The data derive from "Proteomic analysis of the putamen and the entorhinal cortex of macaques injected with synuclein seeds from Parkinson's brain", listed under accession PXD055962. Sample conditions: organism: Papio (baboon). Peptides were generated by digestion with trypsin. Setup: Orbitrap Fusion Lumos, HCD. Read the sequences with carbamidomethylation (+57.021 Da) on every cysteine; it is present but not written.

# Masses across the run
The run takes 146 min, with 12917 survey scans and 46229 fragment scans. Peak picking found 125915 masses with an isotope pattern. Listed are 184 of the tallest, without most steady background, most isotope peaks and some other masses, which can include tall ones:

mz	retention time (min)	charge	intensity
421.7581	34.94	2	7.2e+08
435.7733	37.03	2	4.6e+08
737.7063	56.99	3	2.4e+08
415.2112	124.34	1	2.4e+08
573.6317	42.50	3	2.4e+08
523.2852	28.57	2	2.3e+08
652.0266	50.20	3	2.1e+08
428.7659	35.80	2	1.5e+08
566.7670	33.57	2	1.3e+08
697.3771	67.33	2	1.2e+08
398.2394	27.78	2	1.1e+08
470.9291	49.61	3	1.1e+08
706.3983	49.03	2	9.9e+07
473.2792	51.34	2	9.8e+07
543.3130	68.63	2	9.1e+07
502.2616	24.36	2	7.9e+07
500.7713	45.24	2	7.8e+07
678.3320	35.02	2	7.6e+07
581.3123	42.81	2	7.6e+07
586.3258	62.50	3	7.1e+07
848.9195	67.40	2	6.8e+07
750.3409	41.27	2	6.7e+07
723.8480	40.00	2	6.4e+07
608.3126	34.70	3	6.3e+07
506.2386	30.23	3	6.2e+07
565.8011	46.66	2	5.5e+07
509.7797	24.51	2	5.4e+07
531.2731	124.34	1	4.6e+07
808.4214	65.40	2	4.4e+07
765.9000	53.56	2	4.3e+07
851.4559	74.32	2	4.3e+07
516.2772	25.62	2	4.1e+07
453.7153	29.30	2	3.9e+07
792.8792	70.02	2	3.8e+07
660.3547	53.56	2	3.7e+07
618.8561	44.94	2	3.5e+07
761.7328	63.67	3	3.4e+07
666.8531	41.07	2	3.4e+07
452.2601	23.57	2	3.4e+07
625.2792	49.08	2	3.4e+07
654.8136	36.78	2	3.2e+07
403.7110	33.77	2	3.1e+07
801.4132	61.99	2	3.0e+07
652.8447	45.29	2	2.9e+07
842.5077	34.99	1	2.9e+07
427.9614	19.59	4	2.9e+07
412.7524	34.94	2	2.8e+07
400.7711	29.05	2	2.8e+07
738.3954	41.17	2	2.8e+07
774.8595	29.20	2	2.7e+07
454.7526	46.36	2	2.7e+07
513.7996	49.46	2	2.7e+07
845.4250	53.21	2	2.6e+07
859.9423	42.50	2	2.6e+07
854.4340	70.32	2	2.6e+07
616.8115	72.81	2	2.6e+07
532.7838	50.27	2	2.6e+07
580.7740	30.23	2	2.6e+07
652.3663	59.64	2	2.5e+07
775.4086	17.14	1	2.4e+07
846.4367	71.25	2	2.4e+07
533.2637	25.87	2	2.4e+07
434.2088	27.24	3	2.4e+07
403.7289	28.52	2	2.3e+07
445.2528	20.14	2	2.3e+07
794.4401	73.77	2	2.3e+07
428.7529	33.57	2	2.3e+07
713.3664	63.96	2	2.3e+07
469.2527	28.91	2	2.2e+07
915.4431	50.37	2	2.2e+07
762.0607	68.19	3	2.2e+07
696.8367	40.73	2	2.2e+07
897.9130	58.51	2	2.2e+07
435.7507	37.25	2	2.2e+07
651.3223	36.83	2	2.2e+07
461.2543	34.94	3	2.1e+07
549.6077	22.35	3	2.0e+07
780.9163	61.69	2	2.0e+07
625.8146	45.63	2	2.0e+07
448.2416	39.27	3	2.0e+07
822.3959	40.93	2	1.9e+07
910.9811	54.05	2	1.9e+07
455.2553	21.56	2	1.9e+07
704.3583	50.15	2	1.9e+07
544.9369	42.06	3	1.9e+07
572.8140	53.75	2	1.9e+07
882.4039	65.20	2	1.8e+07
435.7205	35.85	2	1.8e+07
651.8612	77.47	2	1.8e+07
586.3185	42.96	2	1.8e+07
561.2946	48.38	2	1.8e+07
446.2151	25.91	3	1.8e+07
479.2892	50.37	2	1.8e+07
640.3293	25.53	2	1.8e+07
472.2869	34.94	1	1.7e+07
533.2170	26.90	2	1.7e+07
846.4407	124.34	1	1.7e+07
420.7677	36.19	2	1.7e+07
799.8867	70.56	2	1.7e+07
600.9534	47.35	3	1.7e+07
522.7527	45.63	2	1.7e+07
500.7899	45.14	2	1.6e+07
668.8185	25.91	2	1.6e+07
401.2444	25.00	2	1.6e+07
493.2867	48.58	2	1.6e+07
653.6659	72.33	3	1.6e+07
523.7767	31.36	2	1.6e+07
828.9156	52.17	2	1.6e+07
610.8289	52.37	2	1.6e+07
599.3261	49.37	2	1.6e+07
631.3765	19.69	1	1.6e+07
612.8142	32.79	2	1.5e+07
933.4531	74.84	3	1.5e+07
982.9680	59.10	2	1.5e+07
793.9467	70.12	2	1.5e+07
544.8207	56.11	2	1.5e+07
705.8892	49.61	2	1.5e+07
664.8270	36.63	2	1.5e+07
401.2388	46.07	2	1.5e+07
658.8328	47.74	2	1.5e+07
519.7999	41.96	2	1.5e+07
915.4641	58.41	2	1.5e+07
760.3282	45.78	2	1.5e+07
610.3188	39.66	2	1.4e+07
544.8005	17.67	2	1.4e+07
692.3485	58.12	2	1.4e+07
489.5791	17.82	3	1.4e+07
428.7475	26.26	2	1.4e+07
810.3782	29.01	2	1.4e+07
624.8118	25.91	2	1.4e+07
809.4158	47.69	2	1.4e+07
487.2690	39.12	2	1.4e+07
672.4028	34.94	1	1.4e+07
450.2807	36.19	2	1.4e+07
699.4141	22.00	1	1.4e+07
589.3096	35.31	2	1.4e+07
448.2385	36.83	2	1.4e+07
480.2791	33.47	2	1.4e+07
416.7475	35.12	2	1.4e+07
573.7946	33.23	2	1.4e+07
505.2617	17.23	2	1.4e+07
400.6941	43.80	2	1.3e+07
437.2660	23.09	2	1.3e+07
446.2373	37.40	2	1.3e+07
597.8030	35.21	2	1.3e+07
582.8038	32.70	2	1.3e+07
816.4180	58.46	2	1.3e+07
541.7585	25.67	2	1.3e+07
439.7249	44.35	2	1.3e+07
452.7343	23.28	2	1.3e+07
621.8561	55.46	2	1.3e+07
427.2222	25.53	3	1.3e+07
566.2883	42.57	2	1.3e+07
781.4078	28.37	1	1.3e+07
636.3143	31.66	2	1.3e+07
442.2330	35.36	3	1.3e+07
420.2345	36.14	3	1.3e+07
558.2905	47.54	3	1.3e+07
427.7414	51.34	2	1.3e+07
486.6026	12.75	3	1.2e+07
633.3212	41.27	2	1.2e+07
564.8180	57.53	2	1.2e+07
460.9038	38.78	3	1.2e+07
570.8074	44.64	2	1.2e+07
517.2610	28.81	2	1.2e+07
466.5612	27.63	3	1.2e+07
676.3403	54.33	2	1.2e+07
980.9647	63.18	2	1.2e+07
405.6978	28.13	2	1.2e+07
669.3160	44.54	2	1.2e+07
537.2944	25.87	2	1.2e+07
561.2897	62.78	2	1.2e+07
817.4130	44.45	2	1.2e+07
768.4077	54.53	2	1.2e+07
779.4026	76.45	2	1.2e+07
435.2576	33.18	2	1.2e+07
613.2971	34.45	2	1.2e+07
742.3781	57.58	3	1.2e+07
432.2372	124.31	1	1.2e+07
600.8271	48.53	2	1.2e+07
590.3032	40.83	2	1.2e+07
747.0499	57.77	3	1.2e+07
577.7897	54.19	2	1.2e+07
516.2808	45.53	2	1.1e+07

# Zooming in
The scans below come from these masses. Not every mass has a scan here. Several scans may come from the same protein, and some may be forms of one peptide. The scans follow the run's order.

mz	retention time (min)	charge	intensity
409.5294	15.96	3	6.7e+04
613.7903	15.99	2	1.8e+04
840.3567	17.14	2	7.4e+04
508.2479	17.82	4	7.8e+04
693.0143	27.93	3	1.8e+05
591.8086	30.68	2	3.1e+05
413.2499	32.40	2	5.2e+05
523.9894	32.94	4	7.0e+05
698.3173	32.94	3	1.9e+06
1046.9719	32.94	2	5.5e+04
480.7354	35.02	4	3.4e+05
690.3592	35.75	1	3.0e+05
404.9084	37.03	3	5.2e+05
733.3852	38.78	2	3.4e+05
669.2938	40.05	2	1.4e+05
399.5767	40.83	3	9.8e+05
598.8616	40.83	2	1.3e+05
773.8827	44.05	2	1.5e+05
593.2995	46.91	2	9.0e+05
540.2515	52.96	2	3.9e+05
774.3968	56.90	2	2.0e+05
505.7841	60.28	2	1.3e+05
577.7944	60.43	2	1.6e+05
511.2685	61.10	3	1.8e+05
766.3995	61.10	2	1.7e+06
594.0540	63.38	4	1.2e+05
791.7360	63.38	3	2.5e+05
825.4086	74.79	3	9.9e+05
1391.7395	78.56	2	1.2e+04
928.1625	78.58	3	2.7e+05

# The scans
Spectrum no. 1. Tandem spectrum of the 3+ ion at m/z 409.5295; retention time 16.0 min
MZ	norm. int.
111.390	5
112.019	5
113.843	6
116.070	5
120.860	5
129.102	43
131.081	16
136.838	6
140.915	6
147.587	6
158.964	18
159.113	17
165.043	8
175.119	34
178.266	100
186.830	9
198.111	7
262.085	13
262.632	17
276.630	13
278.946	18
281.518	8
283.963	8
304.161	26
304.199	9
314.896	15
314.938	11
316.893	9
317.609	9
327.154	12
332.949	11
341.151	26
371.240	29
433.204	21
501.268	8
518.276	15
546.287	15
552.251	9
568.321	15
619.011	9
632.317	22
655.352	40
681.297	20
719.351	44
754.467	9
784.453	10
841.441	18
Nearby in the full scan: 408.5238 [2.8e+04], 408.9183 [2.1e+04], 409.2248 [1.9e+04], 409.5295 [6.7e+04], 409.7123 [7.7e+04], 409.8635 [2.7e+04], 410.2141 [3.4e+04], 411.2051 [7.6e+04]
Annotation: 175.12 -> y1 +R, 304.16 -> y2 +E, 433.20 -> y3 +E, 546.29 -> y4 +L, 147.59 -> b2^2 +HR, 552.25 -> b4 +EE, 276.63 -> b4^2, 681.30 -> b5 +E, 341.15 -> b5^2
Peptide matches:
#1 HREEELEER (0.99)

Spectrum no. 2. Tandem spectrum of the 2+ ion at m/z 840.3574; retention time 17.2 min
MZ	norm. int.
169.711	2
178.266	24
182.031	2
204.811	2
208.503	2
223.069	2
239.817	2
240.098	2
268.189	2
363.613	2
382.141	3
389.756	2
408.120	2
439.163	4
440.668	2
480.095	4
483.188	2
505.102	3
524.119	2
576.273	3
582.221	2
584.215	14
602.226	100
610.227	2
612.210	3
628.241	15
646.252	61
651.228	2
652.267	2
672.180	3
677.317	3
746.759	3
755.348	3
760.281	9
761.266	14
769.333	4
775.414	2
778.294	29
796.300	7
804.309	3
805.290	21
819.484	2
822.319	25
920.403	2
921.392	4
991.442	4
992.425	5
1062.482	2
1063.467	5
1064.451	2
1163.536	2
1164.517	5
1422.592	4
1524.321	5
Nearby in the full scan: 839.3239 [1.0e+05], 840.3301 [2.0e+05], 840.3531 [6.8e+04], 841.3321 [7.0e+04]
Annotation: 576.27 -> y5, 677.32 -> y6 +T, 921.39 -> y8 +EN[Deamidated], 992.43 -> y9 +A, 1063.47 -> y10 +A, 1164.52 -> y11 +T, 1422.59 -> y14 +GSN, 240.10 -> b2-18
Peptide matches:
#1 EQGSNTAAEN[Deamidated]TGTNER (0.75)
#2 EQGSN[Deamidated]TAAENTGTNER (0.10)

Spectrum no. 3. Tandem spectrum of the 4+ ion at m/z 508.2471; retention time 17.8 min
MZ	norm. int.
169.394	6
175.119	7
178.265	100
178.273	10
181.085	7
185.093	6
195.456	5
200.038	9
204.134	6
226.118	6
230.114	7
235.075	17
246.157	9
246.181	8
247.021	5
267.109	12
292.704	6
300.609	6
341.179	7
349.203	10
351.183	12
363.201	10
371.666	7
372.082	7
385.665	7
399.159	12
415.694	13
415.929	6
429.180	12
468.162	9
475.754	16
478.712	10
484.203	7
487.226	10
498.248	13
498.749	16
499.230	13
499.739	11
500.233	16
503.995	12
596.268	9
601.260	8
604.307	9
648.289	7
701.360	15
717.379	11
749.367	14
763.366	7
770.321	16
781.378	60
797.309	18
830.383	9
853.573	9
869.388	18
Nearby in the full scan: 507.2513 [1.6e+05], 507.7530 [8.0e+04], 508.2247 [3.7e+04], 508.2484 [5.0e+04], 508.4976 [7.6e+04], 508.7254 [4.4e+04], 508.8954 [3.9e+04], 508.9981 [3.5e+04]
Annotation: 175.12 -> y1 +R, 246.16 -> y2 +A, 604.31 -> y6, 701.36 -> y7 +P, 351.18 -> y7^2, 781.38 -> y16^2, 601.26 -> b13^2, 226.12 -> b5-18^2, 504.00 -> prec-17^4, 230.11 -> int SAA
Peptide matches:
#1 KADGPPGPHDGGDKPSAAEAR (0.90)

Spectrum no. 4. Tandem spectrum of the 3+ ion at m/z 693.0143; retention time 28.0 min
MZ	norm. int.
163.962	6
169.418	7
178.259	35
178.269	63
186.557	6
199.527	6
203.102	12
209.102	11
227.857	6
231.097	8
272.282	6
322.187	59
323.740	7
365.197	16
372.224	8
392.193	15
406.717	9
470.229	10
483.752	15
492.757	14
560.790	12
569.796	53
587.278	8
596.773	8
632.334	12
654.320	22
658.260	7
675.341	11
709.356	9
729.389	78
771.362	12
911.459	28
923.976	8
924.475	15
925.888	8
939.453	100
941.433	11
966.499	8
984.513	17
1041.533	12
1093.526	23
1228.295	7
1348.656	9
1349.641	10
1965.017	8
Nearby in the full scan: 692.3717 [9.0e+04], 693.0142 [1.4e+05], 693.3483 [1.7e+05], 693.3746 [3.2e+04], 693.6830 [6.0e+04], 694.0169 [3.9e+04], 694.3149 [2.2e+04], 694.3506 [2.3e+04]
Annotation: 632.33 -> y6, 729.39 -> y7 +P, 365.20 -> y7^2, 984.51 -> y10 +PGT, 492.76 -> y10^2, 1041.53 -> y11 +G, 569.80 -> y12^2 +P, 923.98 -> y19^2, 231.10 -> b2 +TE, 587.28 -> b5 +EAR, 771.36 -> b7 +PS, 939.45 -> b9 +PA, 470.23 -> b9^2, 1093.53 -> b11 +PG, 1348.66 -> b14 +PGT, 406.72 -> y8-18^2, 966.50 -> y10-18, 483.75 -> y10-18^2, 560.79 -> y12-18^2, 203.10 -> a2, 911.46 -> a9, 924.48 -> y19^2 13C
Peptide matches:
#1 TEEARPSPAPGPGTPTGTPTR (0.90)

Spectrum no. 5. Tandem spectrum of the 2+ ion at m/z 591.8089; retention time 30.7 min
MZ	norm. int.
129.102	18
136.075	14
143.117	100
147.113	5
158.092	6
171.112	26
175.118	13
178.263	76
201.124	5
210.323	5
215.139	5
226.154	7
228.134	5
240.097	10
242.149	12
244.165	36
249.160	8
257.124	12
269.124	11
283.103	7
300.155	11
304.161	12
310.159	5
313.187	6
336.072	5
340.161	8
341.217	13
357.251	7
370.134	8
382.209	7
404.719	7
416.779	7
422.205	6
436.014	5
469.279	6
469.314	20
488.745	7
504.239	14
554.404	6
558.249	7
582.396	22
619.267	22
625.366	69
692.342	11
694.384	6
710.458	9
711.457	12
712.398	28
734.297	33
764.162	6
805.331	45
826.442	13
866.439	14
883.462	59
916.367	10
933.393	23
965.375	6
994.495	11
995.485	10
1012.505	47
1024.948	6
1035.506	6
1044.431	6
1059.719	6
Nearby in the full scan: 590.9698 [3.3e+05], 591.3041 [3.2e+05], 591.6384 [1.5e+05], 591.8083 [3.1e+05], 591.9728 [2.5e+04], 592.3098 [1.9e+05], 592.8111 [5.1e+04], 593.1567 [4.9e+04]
Annotation: 147.11 -> y1 +K, 244.17 -> y2 +P, 357.25 -> y3 +L, 625.37 -> y6 +PGN, 313.19 -> y6^2, 712.40 -> y7 +S, 826.44 -> y8 +N, 883.46 -> y9 +G, 1012.51 -> y10 +E, 171.11 -> b2 +GI, 300.16 -> b3 +E, 558.25 -> b6 +GNS, 129.10 -> y1-18, 226.15 -> y2-18, 694.38 -> y7-18, 404.72 -> y8-18^2, 866.44 -> y9-17, 994.50 -> y10-18, 995.49 -> y10-17, 143.12 -> a2, 228.13 -> int NL, 269.12 -> int PGN, 382.21 -> int PGNL
Peptide matches:
#1 GIEGNSPGNLPK (0.99)
Further peaks fit a co-eluting peptide: KIQVLQQQADDAEER, charge 3, m/z 590.97; its peaks: 175.12 -> y1, 304.16 -> y2, 469.31 -> b4, 504.24 -> y4, 582.40 -> b5, 619.27 -> y5, 710.46 -> b6, 734.30 -> y6, 805.33 -> y7, 933.39 -> y8

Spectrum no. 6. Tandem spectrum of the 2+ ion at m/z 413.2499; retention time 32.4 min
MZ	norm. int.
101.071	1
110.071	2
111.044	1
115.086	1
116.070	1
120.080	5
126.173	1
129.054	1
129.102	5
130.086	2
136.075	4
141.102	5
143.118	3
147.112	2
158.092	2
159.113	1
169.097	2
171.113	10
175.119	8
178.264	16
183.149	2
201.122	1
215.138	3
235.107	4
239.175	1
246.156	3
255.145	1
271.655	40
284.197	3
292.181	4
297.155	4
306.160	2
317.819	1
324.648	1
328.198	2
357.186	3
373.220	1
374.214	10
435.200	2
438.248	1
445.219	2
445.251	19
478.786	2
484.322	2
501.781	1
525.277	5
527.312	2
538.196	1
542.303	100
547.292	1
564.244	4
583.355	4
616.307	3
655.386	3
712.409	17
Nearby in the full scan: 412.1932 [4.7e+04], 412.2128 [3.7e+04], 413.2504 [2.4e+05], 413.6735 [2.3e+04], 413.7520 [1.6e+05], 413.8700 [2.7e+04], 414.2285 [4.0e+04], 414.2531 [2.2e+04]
Annotation: 175.12 -> y1 +R, 246.16 -> y2 +A, 374.21 -> y3 +Q, 445.25 -> y4 +A, 542.30 -> y5 +P, 271.66 -> y5^2, 655.39 -> y6 +L, 328.20 -> y6^2, 712.41 -> y7 +G, 171.11 -> b2 +LG, 284.20 -> b3 +L, 158.09 -> y1-17, 357.19 -> y3-17, 525.28 -> y5-17, 143.12 -> a2, 141.10 -> int PA-28, 169.10 -> int PA, 297.16 -> int PAQ, 101.07 -> imm(Q)
Peptide matches:
#1 LGLPAQAR (0.99)

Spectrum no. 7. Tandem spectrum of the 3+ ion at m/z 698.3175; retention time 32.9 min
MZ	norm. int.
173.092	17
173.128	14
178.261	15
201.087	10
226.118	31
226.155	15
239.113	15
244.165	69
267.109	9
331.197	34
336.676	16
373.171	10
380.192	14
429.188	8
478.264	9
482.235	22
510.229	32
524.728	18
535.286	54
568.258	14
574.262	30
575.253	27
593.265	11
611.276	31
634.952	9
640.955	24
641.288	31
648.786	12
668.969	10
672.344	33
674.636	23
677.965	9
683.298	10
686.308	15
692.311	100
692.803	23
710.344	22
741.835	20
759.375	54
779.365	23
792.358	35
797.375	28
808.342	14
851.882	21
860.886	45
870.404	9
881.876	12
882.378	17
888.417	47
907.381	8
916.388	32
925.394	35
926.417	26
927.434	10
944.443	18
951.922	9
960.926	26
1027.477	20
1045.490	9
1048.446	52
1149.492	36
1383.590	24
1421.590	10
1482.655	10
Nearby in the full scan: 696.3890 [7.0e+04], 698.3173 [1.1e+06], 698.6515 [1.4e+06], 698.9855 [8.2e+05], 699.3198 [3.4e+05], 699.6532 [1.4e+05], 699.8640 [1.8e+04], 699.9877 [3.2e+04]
Annotation: 244.17 -> y2 +PK, 331.20 -> y3 +S, 478.26 -> y4 +F, 535.29 -> y5 +G, 672.34 -> y6 +H, 336.68 -> y6^2, 759.38 -> y7 +S, 380.19 -> y7^2, 888.42 -> y8 +E, 1048.45 -> y9 +C, 524.73 -> y9^2, 1149.49 -> y10 +T, 575.25 -> y10^2, 648.79 -> y11^2 +F, 1383.59 -> y12 +S, 1482.66 -> y13 +V, 741.84 -> y13^2, 792.36 -> y14^2 +T, 860.89 -> y15^2 +H, 960.93 -> y17^2 +AE, 640.96 -> y17^3, 674.64 -> y18^3 +T, 173.09 -> b2 +AT, 373.17 -> b4 +AE, 510.23 -> b5 +H, 611.28 -> b6 +T, 710.34 -> b7 +V, 797.38 -> b8 +S, 944.44 -> b9 +F, 1045.49 -> b10 +T, 1421.59 -> b13 +CES, 808.34 -> b15^2 +HG, 881.88 -> b16^2 +F, 925.39 -> b17^2 +S, 226.16 -> y2-18, 870.40 -> y8-18, 683.30 -> y12-18^2, 851.88 -> y15-18^2, 951.92 -> y17-18^2, 226.12 -> b3-18, 593.27 -> b6-18, 779.37 -> b8-18, 1027.48 -> b10-18, 916.39 -> b17-18^2, 482.24 -> a5, 201.09 -> int AE, 239.11 -> int HT, 267.11 -> int EH, 429.19 -> int SHGF, 641.29 -> y17^3 13C, 882.38 -> b16^2 13C
Peptide matches:
#1 ATAEHTVSFTCESHGFSPK (0.99)

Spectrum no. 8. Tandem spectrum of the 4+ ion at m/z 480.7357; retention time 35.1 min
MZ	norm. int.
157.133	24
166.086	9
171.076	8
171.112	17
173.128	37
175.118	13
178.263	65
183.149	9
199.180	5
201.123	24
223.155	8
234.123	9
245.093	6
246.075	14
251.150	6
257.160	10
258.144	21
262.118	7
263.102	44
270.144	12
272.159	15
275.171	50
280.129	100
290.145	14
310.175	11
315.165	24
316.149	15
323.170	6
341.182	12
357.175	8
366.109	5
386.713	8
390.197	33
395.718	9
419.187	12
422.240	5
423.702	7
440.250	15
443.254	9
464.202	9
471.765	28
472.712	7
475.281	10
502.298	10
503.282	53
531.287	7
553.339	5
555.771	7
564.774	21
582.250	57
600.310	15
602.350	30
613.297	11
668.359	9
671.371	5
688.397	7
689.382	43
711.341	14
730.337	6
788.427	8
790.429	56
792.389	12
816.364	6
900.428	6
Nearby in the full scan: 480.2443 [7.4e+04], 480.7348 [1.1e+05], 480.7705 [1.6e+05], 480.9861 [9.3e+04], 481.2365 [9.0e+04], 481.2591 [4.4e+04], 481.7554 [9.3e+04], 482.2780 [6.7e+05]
Annotation: 175.12 -> y1 +R, 290.15 -> y2 +D, 419.19 -> y3 +E, 582.25 -> y4 +Y, 792.39 -> y6 +PI, 900.43 -> b8, 564.77 -> b10^2 +ID, 613.30 -> b11^2 +P, 555.77 -> b10-18^2, 157.13 -> a2
Peptide matches:
#1 ALQSPEHHIDPIYEDR (0.90)

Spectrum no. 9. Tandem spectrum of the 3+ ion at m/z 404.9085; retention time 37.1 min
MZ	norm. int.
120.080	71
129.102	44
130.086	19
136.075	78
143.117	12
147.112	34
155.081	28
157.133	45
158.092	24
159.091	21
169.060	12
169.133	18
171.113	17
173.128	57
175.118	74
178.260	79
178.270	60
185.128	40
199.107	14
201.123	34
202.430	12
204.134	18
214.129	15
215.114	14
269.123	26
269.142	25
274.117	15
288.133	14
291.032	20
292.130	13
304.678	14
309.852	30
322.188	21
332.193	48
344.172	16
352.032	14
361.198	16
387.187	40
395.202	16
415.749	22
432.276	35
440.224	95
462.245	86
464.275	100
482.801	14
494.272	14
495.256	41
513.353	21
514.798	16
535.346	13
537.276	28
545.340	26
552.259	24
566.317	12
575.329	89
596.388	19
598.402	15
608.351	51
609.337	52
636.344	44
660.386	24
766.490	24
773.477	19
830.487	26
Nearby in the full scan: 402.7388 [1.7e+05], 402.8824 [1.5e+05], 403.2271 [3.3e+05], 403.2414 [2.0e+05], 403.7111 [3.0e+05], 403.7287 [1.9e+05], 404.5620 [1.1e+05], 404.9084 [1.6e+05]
Annotation: 147.11 -> y1 +K, 513.35 -> y4 +IRP, 660.39 -> y5 +M[Oxidation], 830.49 -> y7 +GL, 415.75 -> y7^2, 464.28 -> y8^2 +P, 309.85 -> y8^3, 514.80 -> y9^2 +T, 185.13 -> b2 +LA, 129.10 -> y1-18, 130.09 -> y1-17, 596.39 -> y5-64, 766.49 -> y7-64, 432.28 -> y8-64^2, 482.80 -> y9-64^2, 157.13 -> a2
Peptide matches:
#1 LATPGLM[Oxidation]IRPK (0.99)

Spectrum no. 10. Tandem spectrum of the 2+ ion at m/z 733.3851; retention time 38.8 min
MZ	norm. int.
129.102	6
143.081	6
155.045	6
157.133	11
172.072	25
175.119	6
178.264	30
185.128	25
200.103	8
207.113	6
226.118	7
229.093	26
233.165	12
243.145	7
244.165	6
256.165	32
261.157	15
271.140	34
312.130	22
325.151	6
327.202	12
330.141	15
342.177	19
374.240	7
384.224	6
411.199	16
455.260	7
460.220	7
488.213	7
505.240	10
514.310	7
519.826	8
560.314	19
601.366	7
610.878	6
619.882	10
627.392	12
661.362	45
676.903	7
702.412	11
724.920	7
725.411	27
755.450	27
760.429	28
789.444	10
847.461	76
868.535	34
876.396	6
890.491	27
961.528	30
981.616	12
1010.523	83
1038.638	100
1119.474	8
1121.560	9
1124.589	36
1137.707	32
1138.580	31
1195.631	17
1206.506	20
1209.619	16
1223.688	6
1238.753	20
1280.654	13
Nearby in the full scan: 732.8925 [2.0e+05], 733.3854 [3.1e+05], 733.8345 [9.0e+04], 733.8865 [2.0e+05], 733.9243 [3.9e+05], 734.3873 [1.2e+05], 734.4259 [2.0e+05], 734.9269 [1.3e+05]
Annotation: 261.16 -> y2 +NK, 374.24 -> y3 +I, 601.37 -> y6 +GGI, 702.41 -> y7 +T, 789.44 -> y8 +S, 890.49 -> y9 +T, 961.53 -> y10 +A, 1124.59 -> y11 +Y, 1195.63 -> y12 +A, 172.07 -> b2 +GN, 271.14 -> b3 +V, 342.18 -> b4 +A, 505.24 -> b5 +Y, 129.10 -> y1-18, 155.05 -> b2-17, 325.15 -> b4-17, 488.21 -> b5-17, 243.15 -> a3
Peptide matches:
#1 GNVAYATSTGGIINK (0.99)
Further peaks fit a co-eluting peptide: IAAAQYSVTGSAVAR, charge 2, m/z 732.89; its peaks: 175.12 -> y1, 185.13 -> b2, 256.17 -> b3, 327.20 -> b4, 455.26 -> b5, 560.31 -> y6, 661.36 -> y7, 760.43 -> y8, 847.46 -> y9, 1010.52 -> y10, 1138.58 -> y11, 1209.62 -> y12, 1280.65 -> y13

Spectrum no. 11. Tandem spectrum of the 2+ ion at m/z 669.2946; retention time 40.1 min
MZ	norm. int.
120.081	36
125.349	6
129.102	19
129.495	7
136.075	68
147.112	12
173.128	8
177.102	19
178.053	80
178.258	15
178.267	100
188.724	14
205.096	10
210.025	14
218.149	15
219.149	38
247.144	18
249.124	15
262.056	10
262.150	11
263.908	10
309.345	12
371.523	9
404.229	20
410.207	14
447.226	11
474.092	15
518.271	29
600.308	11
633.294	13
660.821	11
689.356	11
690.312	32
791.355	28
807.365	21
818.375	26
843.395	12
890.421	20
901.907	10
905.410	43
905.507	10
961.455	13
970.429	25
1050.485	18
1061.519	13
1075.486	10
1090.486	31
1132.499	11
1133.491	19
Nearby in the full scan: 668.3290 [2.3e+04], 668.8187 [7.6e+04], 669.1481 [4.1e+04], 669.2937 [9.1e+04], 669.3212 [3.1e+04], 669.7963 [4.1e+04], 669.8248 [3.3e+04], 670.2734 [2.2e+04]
Annotation: 147.11 -> y1 +K, 218.15 -> y2 +A, 807.37 -> y7, 970.43 -> y8 +Y, 1133.49 -> y9 +Y, 205.10 -> b2 +GF, 129.10 -> y1-18, 177.10 -> a2, 120.08 -> imm(F), 136.08 -> imm(Y)
Peptide matches:
#1 GFYYQQMSDAK (0.99)
Further peaks fit a co-eluting peptide: EFVAVTGAEEER, charge 2, m/z 668.82; its peaks: 447.23 -> b4, 791.36 -> y7, 890.42 -> y8, 961.46 -> y9

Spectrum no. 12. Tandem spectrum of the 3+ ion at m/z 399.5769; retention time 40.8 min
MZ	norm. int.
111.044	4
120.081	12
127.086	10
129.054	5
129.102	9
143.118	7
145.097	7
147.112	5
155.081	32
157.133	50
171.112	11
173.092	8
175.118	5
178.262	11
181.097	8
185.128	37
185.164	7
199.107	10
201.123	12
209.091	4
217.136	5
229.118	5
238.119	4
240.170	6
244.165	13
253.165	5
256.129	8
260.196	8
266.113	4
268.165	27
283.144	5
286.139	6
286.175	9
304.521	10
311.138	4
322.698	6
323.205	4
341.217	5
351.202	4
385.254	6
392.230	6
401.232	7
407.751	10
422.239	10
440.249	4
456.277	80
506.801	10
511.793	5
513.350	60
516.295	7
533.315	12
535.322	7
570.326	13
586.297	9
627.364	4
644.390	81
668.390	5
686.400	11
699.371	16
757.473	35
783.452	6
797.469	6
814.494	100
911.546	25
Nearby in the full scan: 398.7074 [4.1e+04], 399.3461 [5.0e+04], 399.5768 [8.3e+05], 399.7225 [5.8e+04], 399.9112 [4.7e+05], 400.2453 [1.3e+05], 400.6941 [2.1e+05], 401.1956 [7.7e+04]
Against scan 9, the neutral mass is about 15.99 Da lighter. The peaks in common include scan 9's b2, y1 and y4. Moved by the same mass, divided by the ion's charge: that scan's y5 to 644.39, y7 to 814.49, y7^2 to 407.75, y8^2 to 456.28, y8^3 to 304.52.
Annotation: 147.11 -> y1 +K, 244.17 -> y2 +P, 513.35 -> y4 +IR, 644.39 -> y5 +M, 322.70 -> y5^2, 757.47 -> y6 +L, 814.49 -> y7 +G, 407.75 -> y7^2, 911.55 -> y8 +P, 456.28 -> y8^2, 304.52 -> y8^3, 506.80 -> y9^2 +T, 185.13 -> b2 +LA, 286.18 -> b3 +T, 440.25 -> b5 +PG, 129.10 -> y1-18, 627.36 -> y5-17, 533.32 -> y10-18^2, 268.17 -> b3-18, 422.24 -> b5-18, 535.32 -> b6-18, 157.13 -> a2, 127.09 -> int PG-28, 143.12 -> int GL-28, 145.10 -> int AT-28, 155.08 -> int PG, 171.11 -> int GL, 173.09 -> int AT, 181.10 -> int TP-18, 199.11 -> int TP, 238.12 -> int TPG-18, 256.13 -> int TPG, 401.23 -> int MIR, 668.39 -> int PGLMIR
Peptide matches:
#1 LATPGLMIRPK (0.99)

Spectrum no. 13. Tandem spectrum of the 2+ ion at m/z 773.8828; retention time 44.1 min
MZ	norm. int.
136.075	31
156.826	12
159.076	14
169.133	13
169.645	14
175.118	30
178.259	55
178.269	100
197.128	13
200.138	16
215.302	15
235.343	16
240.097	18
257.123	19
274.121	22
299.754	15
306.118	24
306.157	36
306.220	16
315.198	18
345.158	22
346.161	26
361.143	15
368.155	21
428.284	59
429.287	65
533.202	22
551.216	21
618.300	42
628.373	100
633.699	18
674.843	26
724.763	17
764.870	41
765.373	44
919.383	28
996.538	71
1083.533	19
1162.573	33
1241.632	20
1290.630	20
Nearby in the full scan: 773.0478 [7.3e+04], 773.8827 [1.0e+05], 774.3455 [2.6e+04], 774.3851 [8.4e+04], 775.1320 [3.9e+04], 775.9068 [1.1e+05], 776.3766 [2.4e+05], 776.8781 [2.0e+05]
Annotation: 175.12 -> y1 +R, 628.37 -> y6, 996.54 -> y10, 1241.63 -> y13 +GTS, 306.12 -> b3 +[Gln->pyro-Glu]-QGH, 551.22 -> b6 +GTS, 919.38 -> b10, 533.20 -> b6-18, 764.87 -> prec-18^2, 765.37 -> prec-18^2 13C
Peptide matches:
#1 [Gln->pyro-Glu]-QGHGTSPVGDPGSLVR (0.90)

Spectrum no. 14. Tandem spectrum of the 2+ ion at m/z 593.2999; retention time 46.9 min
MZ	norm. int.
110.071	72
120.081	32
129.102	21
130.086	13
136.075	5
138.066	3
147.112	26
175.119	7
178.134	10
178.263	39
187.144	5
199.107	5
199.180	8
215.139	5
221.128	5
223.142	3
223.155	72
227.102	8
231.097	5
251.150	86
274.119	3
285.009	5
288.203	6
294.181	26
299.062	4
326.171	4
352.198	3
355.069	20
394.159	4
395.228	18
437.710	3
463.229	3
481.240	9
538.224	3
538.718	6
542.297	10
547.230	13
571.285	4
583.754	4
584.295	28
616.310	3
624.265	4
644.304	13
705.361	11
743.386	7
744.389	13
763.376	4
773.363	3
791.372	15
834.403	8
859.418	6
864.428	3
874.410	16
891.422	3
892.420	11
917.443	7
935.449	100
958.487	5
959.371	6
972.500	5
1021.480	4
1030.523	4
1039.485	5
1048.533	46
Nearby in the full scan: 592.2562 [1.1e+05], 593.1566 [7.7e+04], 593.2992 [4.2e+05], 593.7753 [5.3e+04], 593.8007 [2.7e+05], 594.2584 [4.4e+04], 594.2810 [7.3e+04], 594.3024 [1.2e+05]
Annotation: 147.11 -> y1 +K, 294.18 -> y2 +F, 395.23 -> y3 +T, 542.30 -> y4 +F, 705.36 -> y5 +Y, 834.40 -> y6 +E, 935.45 -> y7 +T, 1048.53 -> y8 +L, 251.15 -> b2 +HL, 352.20 -> b3 +T, 481.24 -> b4 +E, 644.30 -> b5 +Y, 791.37 -> b6 +F, 892.42 -> b7 +T, 1039.49 -> b8 +F, 129.10 -> y1-18, 130.09 -> y1-17, 917.44 -> y7-18, 1030.52 -> y8-18, 463.23 -> b4-18, 773.36 -> b6-18, 874.41 -> b7-18, 437.71 -> b7-18^2, 1021.48 -> b8-18, 223.16 -> a2, 616.31 -> a5, 763.38 -> a6, 864.43 -> a7, 584.30 -> prec-18^2, 187.14 -> int LT-28, 215.14 -> int LT, 231.10 -> int TE, 394.16 -> int TEY, 110.07 -> imm(H), 120.08 -> imm(F), 136.08 -> imm(Y)
Peptide matches:
#1 HLTEYFTFK (0.99)

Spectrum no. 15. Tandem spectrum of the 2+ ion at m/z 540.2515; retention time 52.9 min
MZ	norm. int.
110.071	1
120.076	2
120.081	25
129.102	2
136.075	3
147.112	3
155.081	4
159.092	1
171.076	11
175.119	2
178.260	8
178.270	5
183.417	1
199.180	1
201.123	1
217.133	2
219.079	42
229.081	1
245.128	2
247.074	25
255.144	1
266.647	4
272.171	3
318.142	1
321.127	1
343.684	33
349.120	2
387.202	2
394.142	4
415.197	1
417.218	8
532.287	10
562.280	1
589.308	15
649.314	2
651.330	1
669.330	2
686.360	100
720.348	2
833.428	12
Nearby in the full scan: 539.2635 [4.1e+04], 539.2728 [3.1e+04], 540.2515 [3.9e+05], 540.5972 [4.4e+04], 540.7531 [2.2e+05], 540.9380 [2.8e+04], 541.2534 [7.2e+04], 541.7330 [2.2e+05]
Annotation: 175.12 -> y1 +R, 272.17 -> y2 +P, 532.29 -> y4 +PY, 266.65 -> y4^2, 589.31 -> y5 +G, 686.36 -> y6 +P, 343.68 -> y6^2, 833.43 -> y7 +F, 417.22 -> y7^2, 247.07 -> b2 +DM, 394.14 -> b3 +F, 255.14 -> y2-17, 669.33 -> y6-17, 219.08 -> a2, 155.08 -> int PG, 217.13 -> int FP-28, 245.13 -> int FP, 318.14 -> int GPY, 415.20 -> int PGPY, 120.08 -> imm(F), 136.08 -> imm(Y)
Peptide matches:
#1 DMFPGPYPR (0.99)

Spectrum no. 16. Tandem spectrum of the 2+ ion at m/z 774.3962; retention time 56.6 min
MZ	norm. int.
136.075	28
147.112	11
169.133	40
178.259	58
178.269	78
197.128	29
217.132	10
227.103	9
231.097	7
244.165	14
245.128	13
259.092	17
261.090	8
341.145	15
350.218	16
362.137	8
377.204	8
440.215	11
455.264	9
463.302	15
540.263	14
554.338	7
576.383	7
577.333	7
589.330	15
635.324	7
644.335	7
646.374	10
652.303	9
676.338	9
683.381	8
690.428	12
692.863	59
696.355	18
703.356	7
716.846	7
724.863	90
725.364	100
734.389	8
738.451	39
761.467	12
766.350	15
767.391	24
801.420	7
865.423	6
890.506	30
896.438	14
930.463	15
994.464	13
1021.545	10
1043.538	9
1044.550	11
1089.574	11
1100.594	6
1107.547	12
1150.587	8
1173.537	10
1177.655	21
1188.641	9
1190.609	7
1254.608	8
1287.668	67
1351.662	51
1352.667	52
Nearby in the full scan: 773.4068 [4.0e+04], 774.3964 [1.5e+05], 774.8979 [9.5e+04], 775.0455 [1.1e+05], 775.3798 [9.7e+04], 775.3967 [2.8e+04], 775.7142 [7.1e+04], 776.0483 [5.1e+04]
Annotation: 766.35 -> y6, 865.42 -> y7 +V, 994.46 -> y8 +E, 1107.55 -> y9 +L, 1254.61 -> y10 +F, 1351.66 -> y11 +P, 676.34 -> y11^2, 724.86 -> y12^2 +P, 197.13 -> b2 +VP, 554.34 -> b5 +PFL, 683.38 -> b6 +E, 801.42 -> y7-64, 930.46 -> y8-64, 1287.67 -> y11-64, 644.34 -> y11-64^2, 692.86 -> y12-64^2, 169.13 -> a2, 455.26 -> int PPFL, 725.36 -> y12^2 13C, 1352.67 -> y11 13C
Peptide matches:
#1 VPPFLEVTQQSM[Oxidation]R (0.99)

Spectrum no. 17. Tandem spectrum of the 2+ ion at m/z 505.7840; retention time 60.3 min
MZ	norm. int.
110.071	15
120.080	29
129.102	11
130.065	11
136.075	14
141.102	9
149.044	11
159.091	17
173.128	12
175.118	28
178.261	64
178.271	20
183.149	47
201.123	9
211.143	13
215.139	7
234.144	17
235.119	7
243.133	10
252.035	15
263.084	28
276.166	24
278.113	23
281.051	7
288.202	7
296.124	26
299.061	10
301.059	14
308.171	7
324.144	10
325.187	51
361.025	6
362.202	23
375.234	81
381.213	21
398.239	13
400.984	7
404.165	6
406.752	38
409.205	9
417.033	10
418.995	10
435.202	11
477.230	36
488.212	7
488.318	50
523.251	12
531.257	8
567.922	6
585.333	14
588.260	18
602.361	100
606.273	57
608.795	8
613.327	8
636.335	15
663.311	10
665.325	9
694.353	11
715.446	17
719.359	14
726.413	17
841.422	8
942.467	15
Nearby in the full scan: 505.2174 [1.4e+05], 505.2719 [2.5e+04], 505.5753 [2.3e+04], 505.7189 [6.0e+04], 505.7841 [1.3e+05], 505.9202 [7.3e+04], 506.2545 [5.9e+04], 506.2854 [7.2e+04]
Annotation: 175.12 -> y1 +R, 276.17 -> y2 +T, 375.23 -> y3 +V, 488.32 -> y4 +I, 602.36 -> y5 +N, 715.45 -> y6 +I, 406.75 -> y7^2 +P, 296.12 -> b3 +[Gln->pyro-Glu]-QSP, 409.21 -> b4 +I, 523.25 -> b5 +N, 636.34 -> b6 +I, 585.33 -> y5-17, 398.24 -> y7-17^2, 278.11 -> b3-18, 381.21 -> a4, 325.19 -> int PIN
Peptide matches:
#1 [Gln->pyro-Glu]-QSPINIVTR (0.99)
Further peaks fit a co-eluting peptide: HGIIEDWDLMER, charge 3, m/z 505.24; its peaks: 308.17 -> b3, 435.20 -> y3, 663.31 -> y5, 665.33 -> b6

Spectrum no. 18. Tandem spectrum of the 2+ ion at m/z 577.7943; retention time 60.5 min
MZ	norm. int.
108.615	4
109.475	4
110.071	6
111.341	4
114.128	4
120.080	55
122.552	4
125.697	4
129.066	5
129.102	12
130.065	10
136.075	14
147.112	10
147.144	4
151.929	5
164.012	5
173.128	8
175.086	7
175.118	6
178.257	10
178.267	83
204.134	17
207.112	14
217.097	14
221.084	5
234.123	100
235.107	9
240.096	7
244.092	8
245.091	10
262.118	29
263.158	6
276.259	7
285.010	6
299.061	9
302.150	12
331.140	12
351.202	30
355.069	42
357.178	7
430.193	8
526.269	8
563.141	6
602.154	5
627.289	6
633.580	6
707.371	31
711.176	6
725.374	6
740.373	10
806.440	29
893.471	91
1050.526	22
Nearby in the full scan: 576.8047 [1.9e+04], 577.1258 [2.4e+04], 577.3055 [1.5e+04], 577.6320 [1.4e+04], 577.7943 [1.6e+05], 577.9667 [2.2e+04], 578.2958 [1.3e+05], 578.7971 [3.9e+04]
Annotation: 147.11 -> y1 +K, 204.13 -> y2 +G, 351.20 -> y3 +F, 707.37 -> y6 +NEI, 806.44 -> y7 +V, 893.47 -> y8 +S, 262.12 -> b2 +NF, 129.10 -> y1-18, 245.09 -> b2-17, 331.14 -> b3-18, 234.12 -> a2, 207.11 -> int FS-28, 217.10 -> int FS-18, 235.11 -> int FS, 244.09 -> int NE, 357.18 -> int NEI, 430.19 -> int SVNE, 120.08 -> imm(F)
Peptide matches:
#1 NFSVNEIFGK (0.99)

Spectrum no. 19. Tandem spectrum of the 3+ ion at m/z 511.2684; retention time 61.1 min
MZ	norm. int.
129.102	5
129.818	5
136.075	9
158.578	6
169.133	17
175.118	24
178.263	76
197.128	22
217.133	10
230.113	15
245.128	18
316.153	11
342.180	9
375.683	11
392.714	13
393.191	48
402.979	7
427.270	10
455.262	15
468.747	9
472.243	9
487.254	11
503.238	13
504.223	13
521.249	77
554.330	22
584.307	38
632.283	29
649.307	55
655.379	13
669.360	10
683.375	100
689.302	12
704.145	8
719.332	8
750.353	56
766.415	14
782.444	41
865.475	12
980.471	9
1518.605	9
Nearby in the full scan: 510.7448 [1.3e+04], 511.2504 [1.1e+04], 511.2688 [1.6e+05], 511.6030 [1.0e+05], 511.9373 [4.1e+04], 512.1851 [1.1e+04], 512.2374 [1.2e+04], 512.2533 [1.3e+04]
Relative to scan 16, this peptide measures about 15.99 Da lighter. Recurring here: that scan's b2, b5 and b6. Shifted by that mass: scan 16's y6 to 750.35.
Annotation: 175.12 -> y1 +R, 393.19 -> y3 +SM, 521.25 -> y4 +Q, 649.31 -> y5 +Q, 750.35 -> y6 +T, 375.68 -> y6^2, 197.13 -> b2 +VP, 554.33 -> b5 +PFL, 683.38 -> b6 +E, 782.44 -> b7 +V, 503.24 -> y4-18, 504.22 -> y4-17, 632.28 -> y5-17, 316.15 -> y5-18^2, 865.48 -> b8-18, 169.13 -> a2, 655.38 -> a6, 217.13 -> int PF-28, 230.11 -> int TQ, 245.13 -> int PF, 342.18 -> int PPF, 455.26 -> int PPFL, 487.25 -> int PFLE, 584.31 -> int PPFLE
Peptide matches:
#1 VPPFLEVTQQSMR (0.99)

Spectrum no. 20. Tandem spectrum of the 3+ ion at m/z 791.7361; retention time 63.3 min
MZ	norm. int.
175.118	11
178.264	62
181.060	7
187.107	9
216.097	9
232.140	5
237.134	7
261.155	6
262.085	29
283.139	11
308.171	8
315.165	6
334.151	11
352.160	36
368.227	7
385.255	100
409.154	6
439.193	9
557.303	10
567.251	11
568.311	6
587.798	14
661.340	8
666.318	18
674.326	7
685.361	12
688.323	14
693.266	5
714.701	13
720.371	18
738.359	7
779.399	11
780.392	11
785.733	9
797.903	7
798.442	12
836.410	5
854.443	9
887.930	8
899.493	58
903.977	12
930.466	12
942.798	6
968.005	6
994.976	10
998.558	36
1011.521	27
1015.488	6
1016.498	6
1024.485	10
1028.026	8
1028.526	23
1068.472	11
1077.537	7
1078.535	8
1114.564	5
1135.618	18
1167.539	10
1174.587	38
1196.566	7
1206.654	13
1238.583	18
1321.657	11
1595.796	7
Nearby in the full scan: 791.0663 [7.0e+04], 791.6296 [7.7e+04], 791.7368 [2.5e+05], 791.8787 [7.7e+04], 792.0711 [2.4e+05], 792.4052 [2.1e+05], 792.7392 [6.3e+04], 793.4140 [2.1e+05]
Annotation: 175.12 -> y1 +R, 385.26 -> y3 +PL, 557.30 -> y5 +GD, 685.36 -> y6 +Q, 798.44 -> y7 +L, 899.49 -> y8 +T, 998.56 -> y9 +V, 1135.62 -> y10 +H, 568.31 -> y10^2, 1206.65 -> y11 +A, 797.90 -> y14^2 +CEV, 854.44 -> y15^2 +I, 903.98 -> y16^2 +V, 968.01 -> y17^2 +Q, 1011.52 -> y18^2 +S, 720.37 -> y19^3 +H, 352.16 -> b3 +DVH, 439.19 -> b4 +S, 567.25 -> b5 +Q, 666.32 -> b6 +V, 779.40 -> b7 +I, 1068.47 -> b9 +CE, 1167.54 -> b10 +V, 1238.58 -> b11 +A, 688.32 -> b12^2 +H, 994.98 -> b18^2, 368.23 -> y3-17, 334.15 -> b3-18, 836.41 -> b15-17^2, 187.11 -> a2, 785.73 -> prec-18^3, 216.10 -> int SQ, 237.13 -> int VH, 308.17 -> int VAH, 315.17 -> int SQV
Peptide matches:
#1 DVHSQVICEVAHVTLQGDPLR (0.99)

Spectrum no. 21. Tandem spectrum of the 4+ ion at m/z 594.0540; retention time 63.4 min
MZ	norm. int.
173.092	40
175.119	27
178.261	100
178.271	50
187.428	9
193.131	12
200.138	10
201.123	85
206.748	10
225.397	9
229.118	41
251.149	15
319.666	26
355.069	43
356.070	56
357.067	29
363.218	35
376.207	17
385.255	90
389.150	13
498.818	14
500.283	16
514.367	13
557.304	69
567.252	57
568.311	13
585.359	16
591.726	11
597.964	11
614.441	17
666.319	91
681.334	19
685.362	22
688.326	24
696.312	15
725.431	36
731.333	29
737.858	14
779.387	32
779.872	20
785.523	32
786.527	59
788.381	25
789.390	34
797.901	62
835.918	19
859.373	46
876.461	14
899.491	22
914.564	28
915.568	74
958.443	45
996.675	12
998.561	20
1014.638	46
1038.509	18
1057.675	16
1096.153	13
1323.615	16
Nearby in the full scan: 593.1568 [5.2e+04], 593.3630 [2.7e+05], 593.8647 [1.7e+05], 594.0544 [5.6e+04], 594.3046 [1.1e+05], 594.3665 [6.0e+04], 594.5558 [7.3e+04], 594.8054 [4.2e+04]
The same neutral mass as scan 20, in a different charge state and at about the same time. The peaks in common include that scan's y1, y3, y5, y6, y8, y9, y10^2 and y14^2.
Annotation: 175.12 -> y1 +R, 385.26 -> y3 +PL, 193.13 -> y3^2, 500.28 -> y4 +D, 557.30 -> y5 +G, 685.36 -> y6 +Q, 899.49 -> y8 +TL, 998.56 -> y9 +V, 568.31 -> y10^2 +H, 797.90 -> y14^2, 567.25 -> b5, 666.32 -> b6 +V, 688.33 -> b12^2, 737.86 -> b13^2 +V, 788.38 -> b14^2 +T, 789.39 -> y14-17^2, 779.87 -> b14-17^2, 835.92 -> b15-18^2, 389.15 -> int CEV
Peptide matches:
#1 DVHSQVICEVAHVTLQGDPLR (0.99)

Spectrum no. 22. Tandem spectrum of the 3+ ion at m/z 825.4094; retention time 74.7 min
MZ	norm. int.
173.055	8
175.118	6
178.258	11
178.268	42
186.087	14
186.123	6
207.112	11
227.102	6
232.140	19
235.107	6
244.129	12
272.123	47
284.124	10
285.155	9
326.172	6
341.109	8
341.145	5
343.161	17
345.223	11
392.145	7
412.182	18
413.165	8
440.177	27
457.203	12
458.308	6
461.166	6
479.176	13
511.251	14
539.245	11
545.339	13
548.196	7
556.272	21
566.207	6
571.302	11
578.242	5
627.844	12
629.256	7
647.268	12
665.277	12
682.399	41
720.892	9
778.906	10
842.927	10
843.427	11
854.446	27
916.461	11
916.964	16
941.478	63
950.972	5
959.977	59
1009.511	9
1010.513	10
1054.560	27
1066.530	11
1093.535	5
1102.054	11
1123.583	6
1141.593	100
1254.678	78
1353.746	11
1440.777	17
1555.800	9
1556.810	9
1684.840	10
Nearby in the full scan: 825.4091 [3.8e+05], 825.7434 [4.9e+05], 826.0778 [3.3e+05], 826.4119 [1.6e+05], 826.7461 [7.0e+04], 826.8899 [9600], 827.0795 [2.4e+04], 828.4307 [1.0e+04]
Annotation: 175.12 -> y1 +R, 232.14 -> y2 +G, 345.22 -> y3 +I, 458.31 -> y4 +I, 545.34 -> y5 +S, 682.40 -> y6 +H, 854.45 -> y8 +GD, 941.48 -> y9 +S, 1054.56 -> y10 +L, 1141.59 -> y11 +S, 571.30 -> y11^2, 1254.68 -> y12 +I, 627.84 -> y12^2, 1353.75 -> y13 +V, 1440.78 -> y14 +S, 720.89 -> y14^2, 1555.80 -> y15 +D, 1684.84 -> y16 +E, 842.93 -> y16^2, 916.46 -> y17^2 +F, 959.98 -> y18^2 +S, 1009.51 -> y19^2 +V, 1066.53 -> y20^2 +N, 1102.05 -> y21^2 +A, 173.06 -> b2 +DG, 272.12 -> b3 +V, 343.16 -> b4 +A, 457.20 -> b5 +N, 556.27 -> b6 +V, 1123.58 -> y11-18, 950.97 -> y18-18^2, 1093.54 -> y21-17^2, 440.18 -> b5-17, 539.25 -> b6-17, 244.13 -> a3, 186.09 -> int AN, 207.11 -> int SF-28, 235.11 -> int SF, 285.16 -> int VAN, 392.15 -> int FED, 479.18 -> int SFED, 843.43 -> y16^2 13C, 916.96 -> y17^2 13C, 1556.81 -> y15 13C
Peptide matches:
#1 DGVANVSFEDSVISLSGDHSIIGR (0.99)

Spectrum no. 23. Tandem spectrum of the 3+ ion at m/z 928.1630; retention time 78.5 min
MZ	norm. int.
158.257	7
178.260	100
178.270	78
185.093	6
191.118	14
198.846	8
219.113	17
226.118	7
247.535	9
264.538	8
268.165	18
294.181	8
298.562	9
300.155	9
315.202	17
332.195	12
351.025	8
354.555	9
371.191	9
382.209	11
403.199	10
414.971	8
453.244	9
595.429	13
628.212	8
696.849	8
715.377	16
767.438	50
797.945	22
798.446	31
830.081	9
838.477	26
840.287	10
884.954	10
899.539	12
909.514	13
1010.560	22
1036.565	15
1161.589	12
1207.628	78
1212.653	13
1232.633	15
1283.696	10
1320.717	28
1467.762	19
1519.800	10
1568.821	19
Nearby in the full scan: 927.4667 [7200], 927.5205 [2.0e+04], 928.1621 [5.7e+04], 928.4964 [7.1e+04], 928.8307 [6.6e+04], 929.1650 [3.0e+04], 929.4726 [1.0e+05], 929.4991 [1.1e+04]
Annotation: 315.20 -> y3 +PAK, 767.44 -> y9, 838.48 -> y10 +A, 909.51 -> y11 +A, 1010.56 -> y12 +T, 1212.65 -> y14 +TT, 1283.70 -> y15 +A, 219.11 -> b2 +AF, 332.20 -> b3 +L, 1161.59 -> b12, 1232.63 -> b13 +A, 191.12 -> a2, 268.17 -> int APV, 300.16 -> int LAD, 382.21 -> int PAAAA, 403.20 -> int PSAF, 453.24 -> int PAAAAA
Peptide matches:
#1 AFLADPSAFVAAAPVAATTTAAPAAAAAPAK (0.90)

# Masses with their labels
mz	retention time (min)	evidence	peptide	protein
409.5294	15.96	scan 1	HREEELEER	ALOX15
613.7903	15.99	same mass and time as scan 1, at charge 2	HREEELEER	ALOX15
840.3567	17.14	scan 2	EQGSNTAAEN[Deamidated]TGTNER (site uncertain)	Ig-like domain-containing protein (A0A8I5N554)
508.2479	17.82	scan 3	KADGPPGPHDGGDKPSAAEAR	TBC1D10B
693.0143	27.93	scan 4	TEEARPSPAPGPGTPTGTPTR	TBC1D10B
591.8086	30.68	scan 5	GIEGNSPGNLPK	ZC2HC1A
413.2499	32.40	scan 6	LGLPAQAR	MTARC2
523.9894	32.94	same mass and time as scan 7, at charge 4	ATAEHTVSFTCESHGFSPK	a variant or close relative of Ig-like domain-containing protein (A0A8I5N554)
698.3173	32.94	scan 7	ATAEHTVSFTCESHGFSPK	a variant or close relative of Ig-like domain-containing protein (A0A8I5N554)
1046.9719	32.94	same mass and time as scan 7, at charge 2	ATAEHTVSFTCESHGFSPK	a variant or close relative of Ig-like domain-containing protein (A0A8I5N554)
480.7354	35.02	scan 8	ALQSPEHHIDPIYEDR	CTNND2
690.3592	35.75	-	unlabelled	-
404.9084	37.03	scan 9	LATPGLM[Oxidation]IRPK	ATP1B2
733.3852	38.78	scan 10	GNVAYATSTGGIINK	ASRGL1
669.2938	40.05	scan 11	GFYYQQMSDAK	SLC7A14
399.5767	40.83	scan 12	LATPGLMIRPK	ATP1B2
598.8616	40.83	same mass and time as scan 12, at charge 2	LATPGLMIRPK	ATP1B2
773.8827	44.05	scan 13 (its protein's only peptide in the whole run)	[Gln->pyro-Glu]-QGHGTSPVGDPGSLVR	KCNQ2 (rests on one peptide)
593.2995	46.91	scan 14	HLTEYFTFK	PPP3CB
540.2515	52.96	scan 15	DMFPGPYPR	NADH dehydrogenase [ubiquinone] 1 beta subcomplex subunit 8, mitochondrial (A0A8I5NAR1)
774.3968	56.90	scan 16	VPPFLEVTQQSM[Oxidation]R	Ig-like domain-containing protein (A0A8I5N554)
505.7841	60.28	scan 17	[Gln->pyro-Glu]-QSPINIVTR	CA4
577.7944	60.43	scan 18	NFSVNEIFGK	EPHX2
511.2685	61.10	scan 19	VPPFLEVTQQSMR	Ig-like domain-containing protein (A0A8I5N554)
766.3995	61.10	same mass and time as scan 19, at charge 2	VPPFLEVTQQSMR	Ig-like domain-containing protein (A0A8I5N554)
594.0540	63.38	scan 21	DVHSQVICEVAHVTLQGDPLR	Ig-like domain-containing protein (A0A8I5N554)
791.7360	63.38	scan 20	DVHSQVICEVAHVTLQGDPLR	Ig-like domain-containing protein (A0A8I5N554)
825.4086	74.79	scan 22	DGVANVSFEDSVISLSGDHSIIGR	SOD1
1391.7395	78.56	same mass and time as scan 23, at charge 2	AFLADPSAFVAAAPVAATTTAAPAAAAAPAK	RPLP0
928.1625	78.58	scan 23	AFLADPSAFVAAAPVAATTTAAPAAAAAPAK	RPLP0

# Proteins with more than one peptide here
- Scans 2, 7, 16, 19, 20 and 21: 4 peptides of Ig-like domain-containing protein (A0A8I5N554, Papio anubis) or of its close relatives.
- Scans 3 and 4: 2 peptides of TBC1 domain family member 10B (TBC1D10B, A0A096NMI3, Papio anubis). These scans cover residues 133-153 and 789-809 of its 814 residues.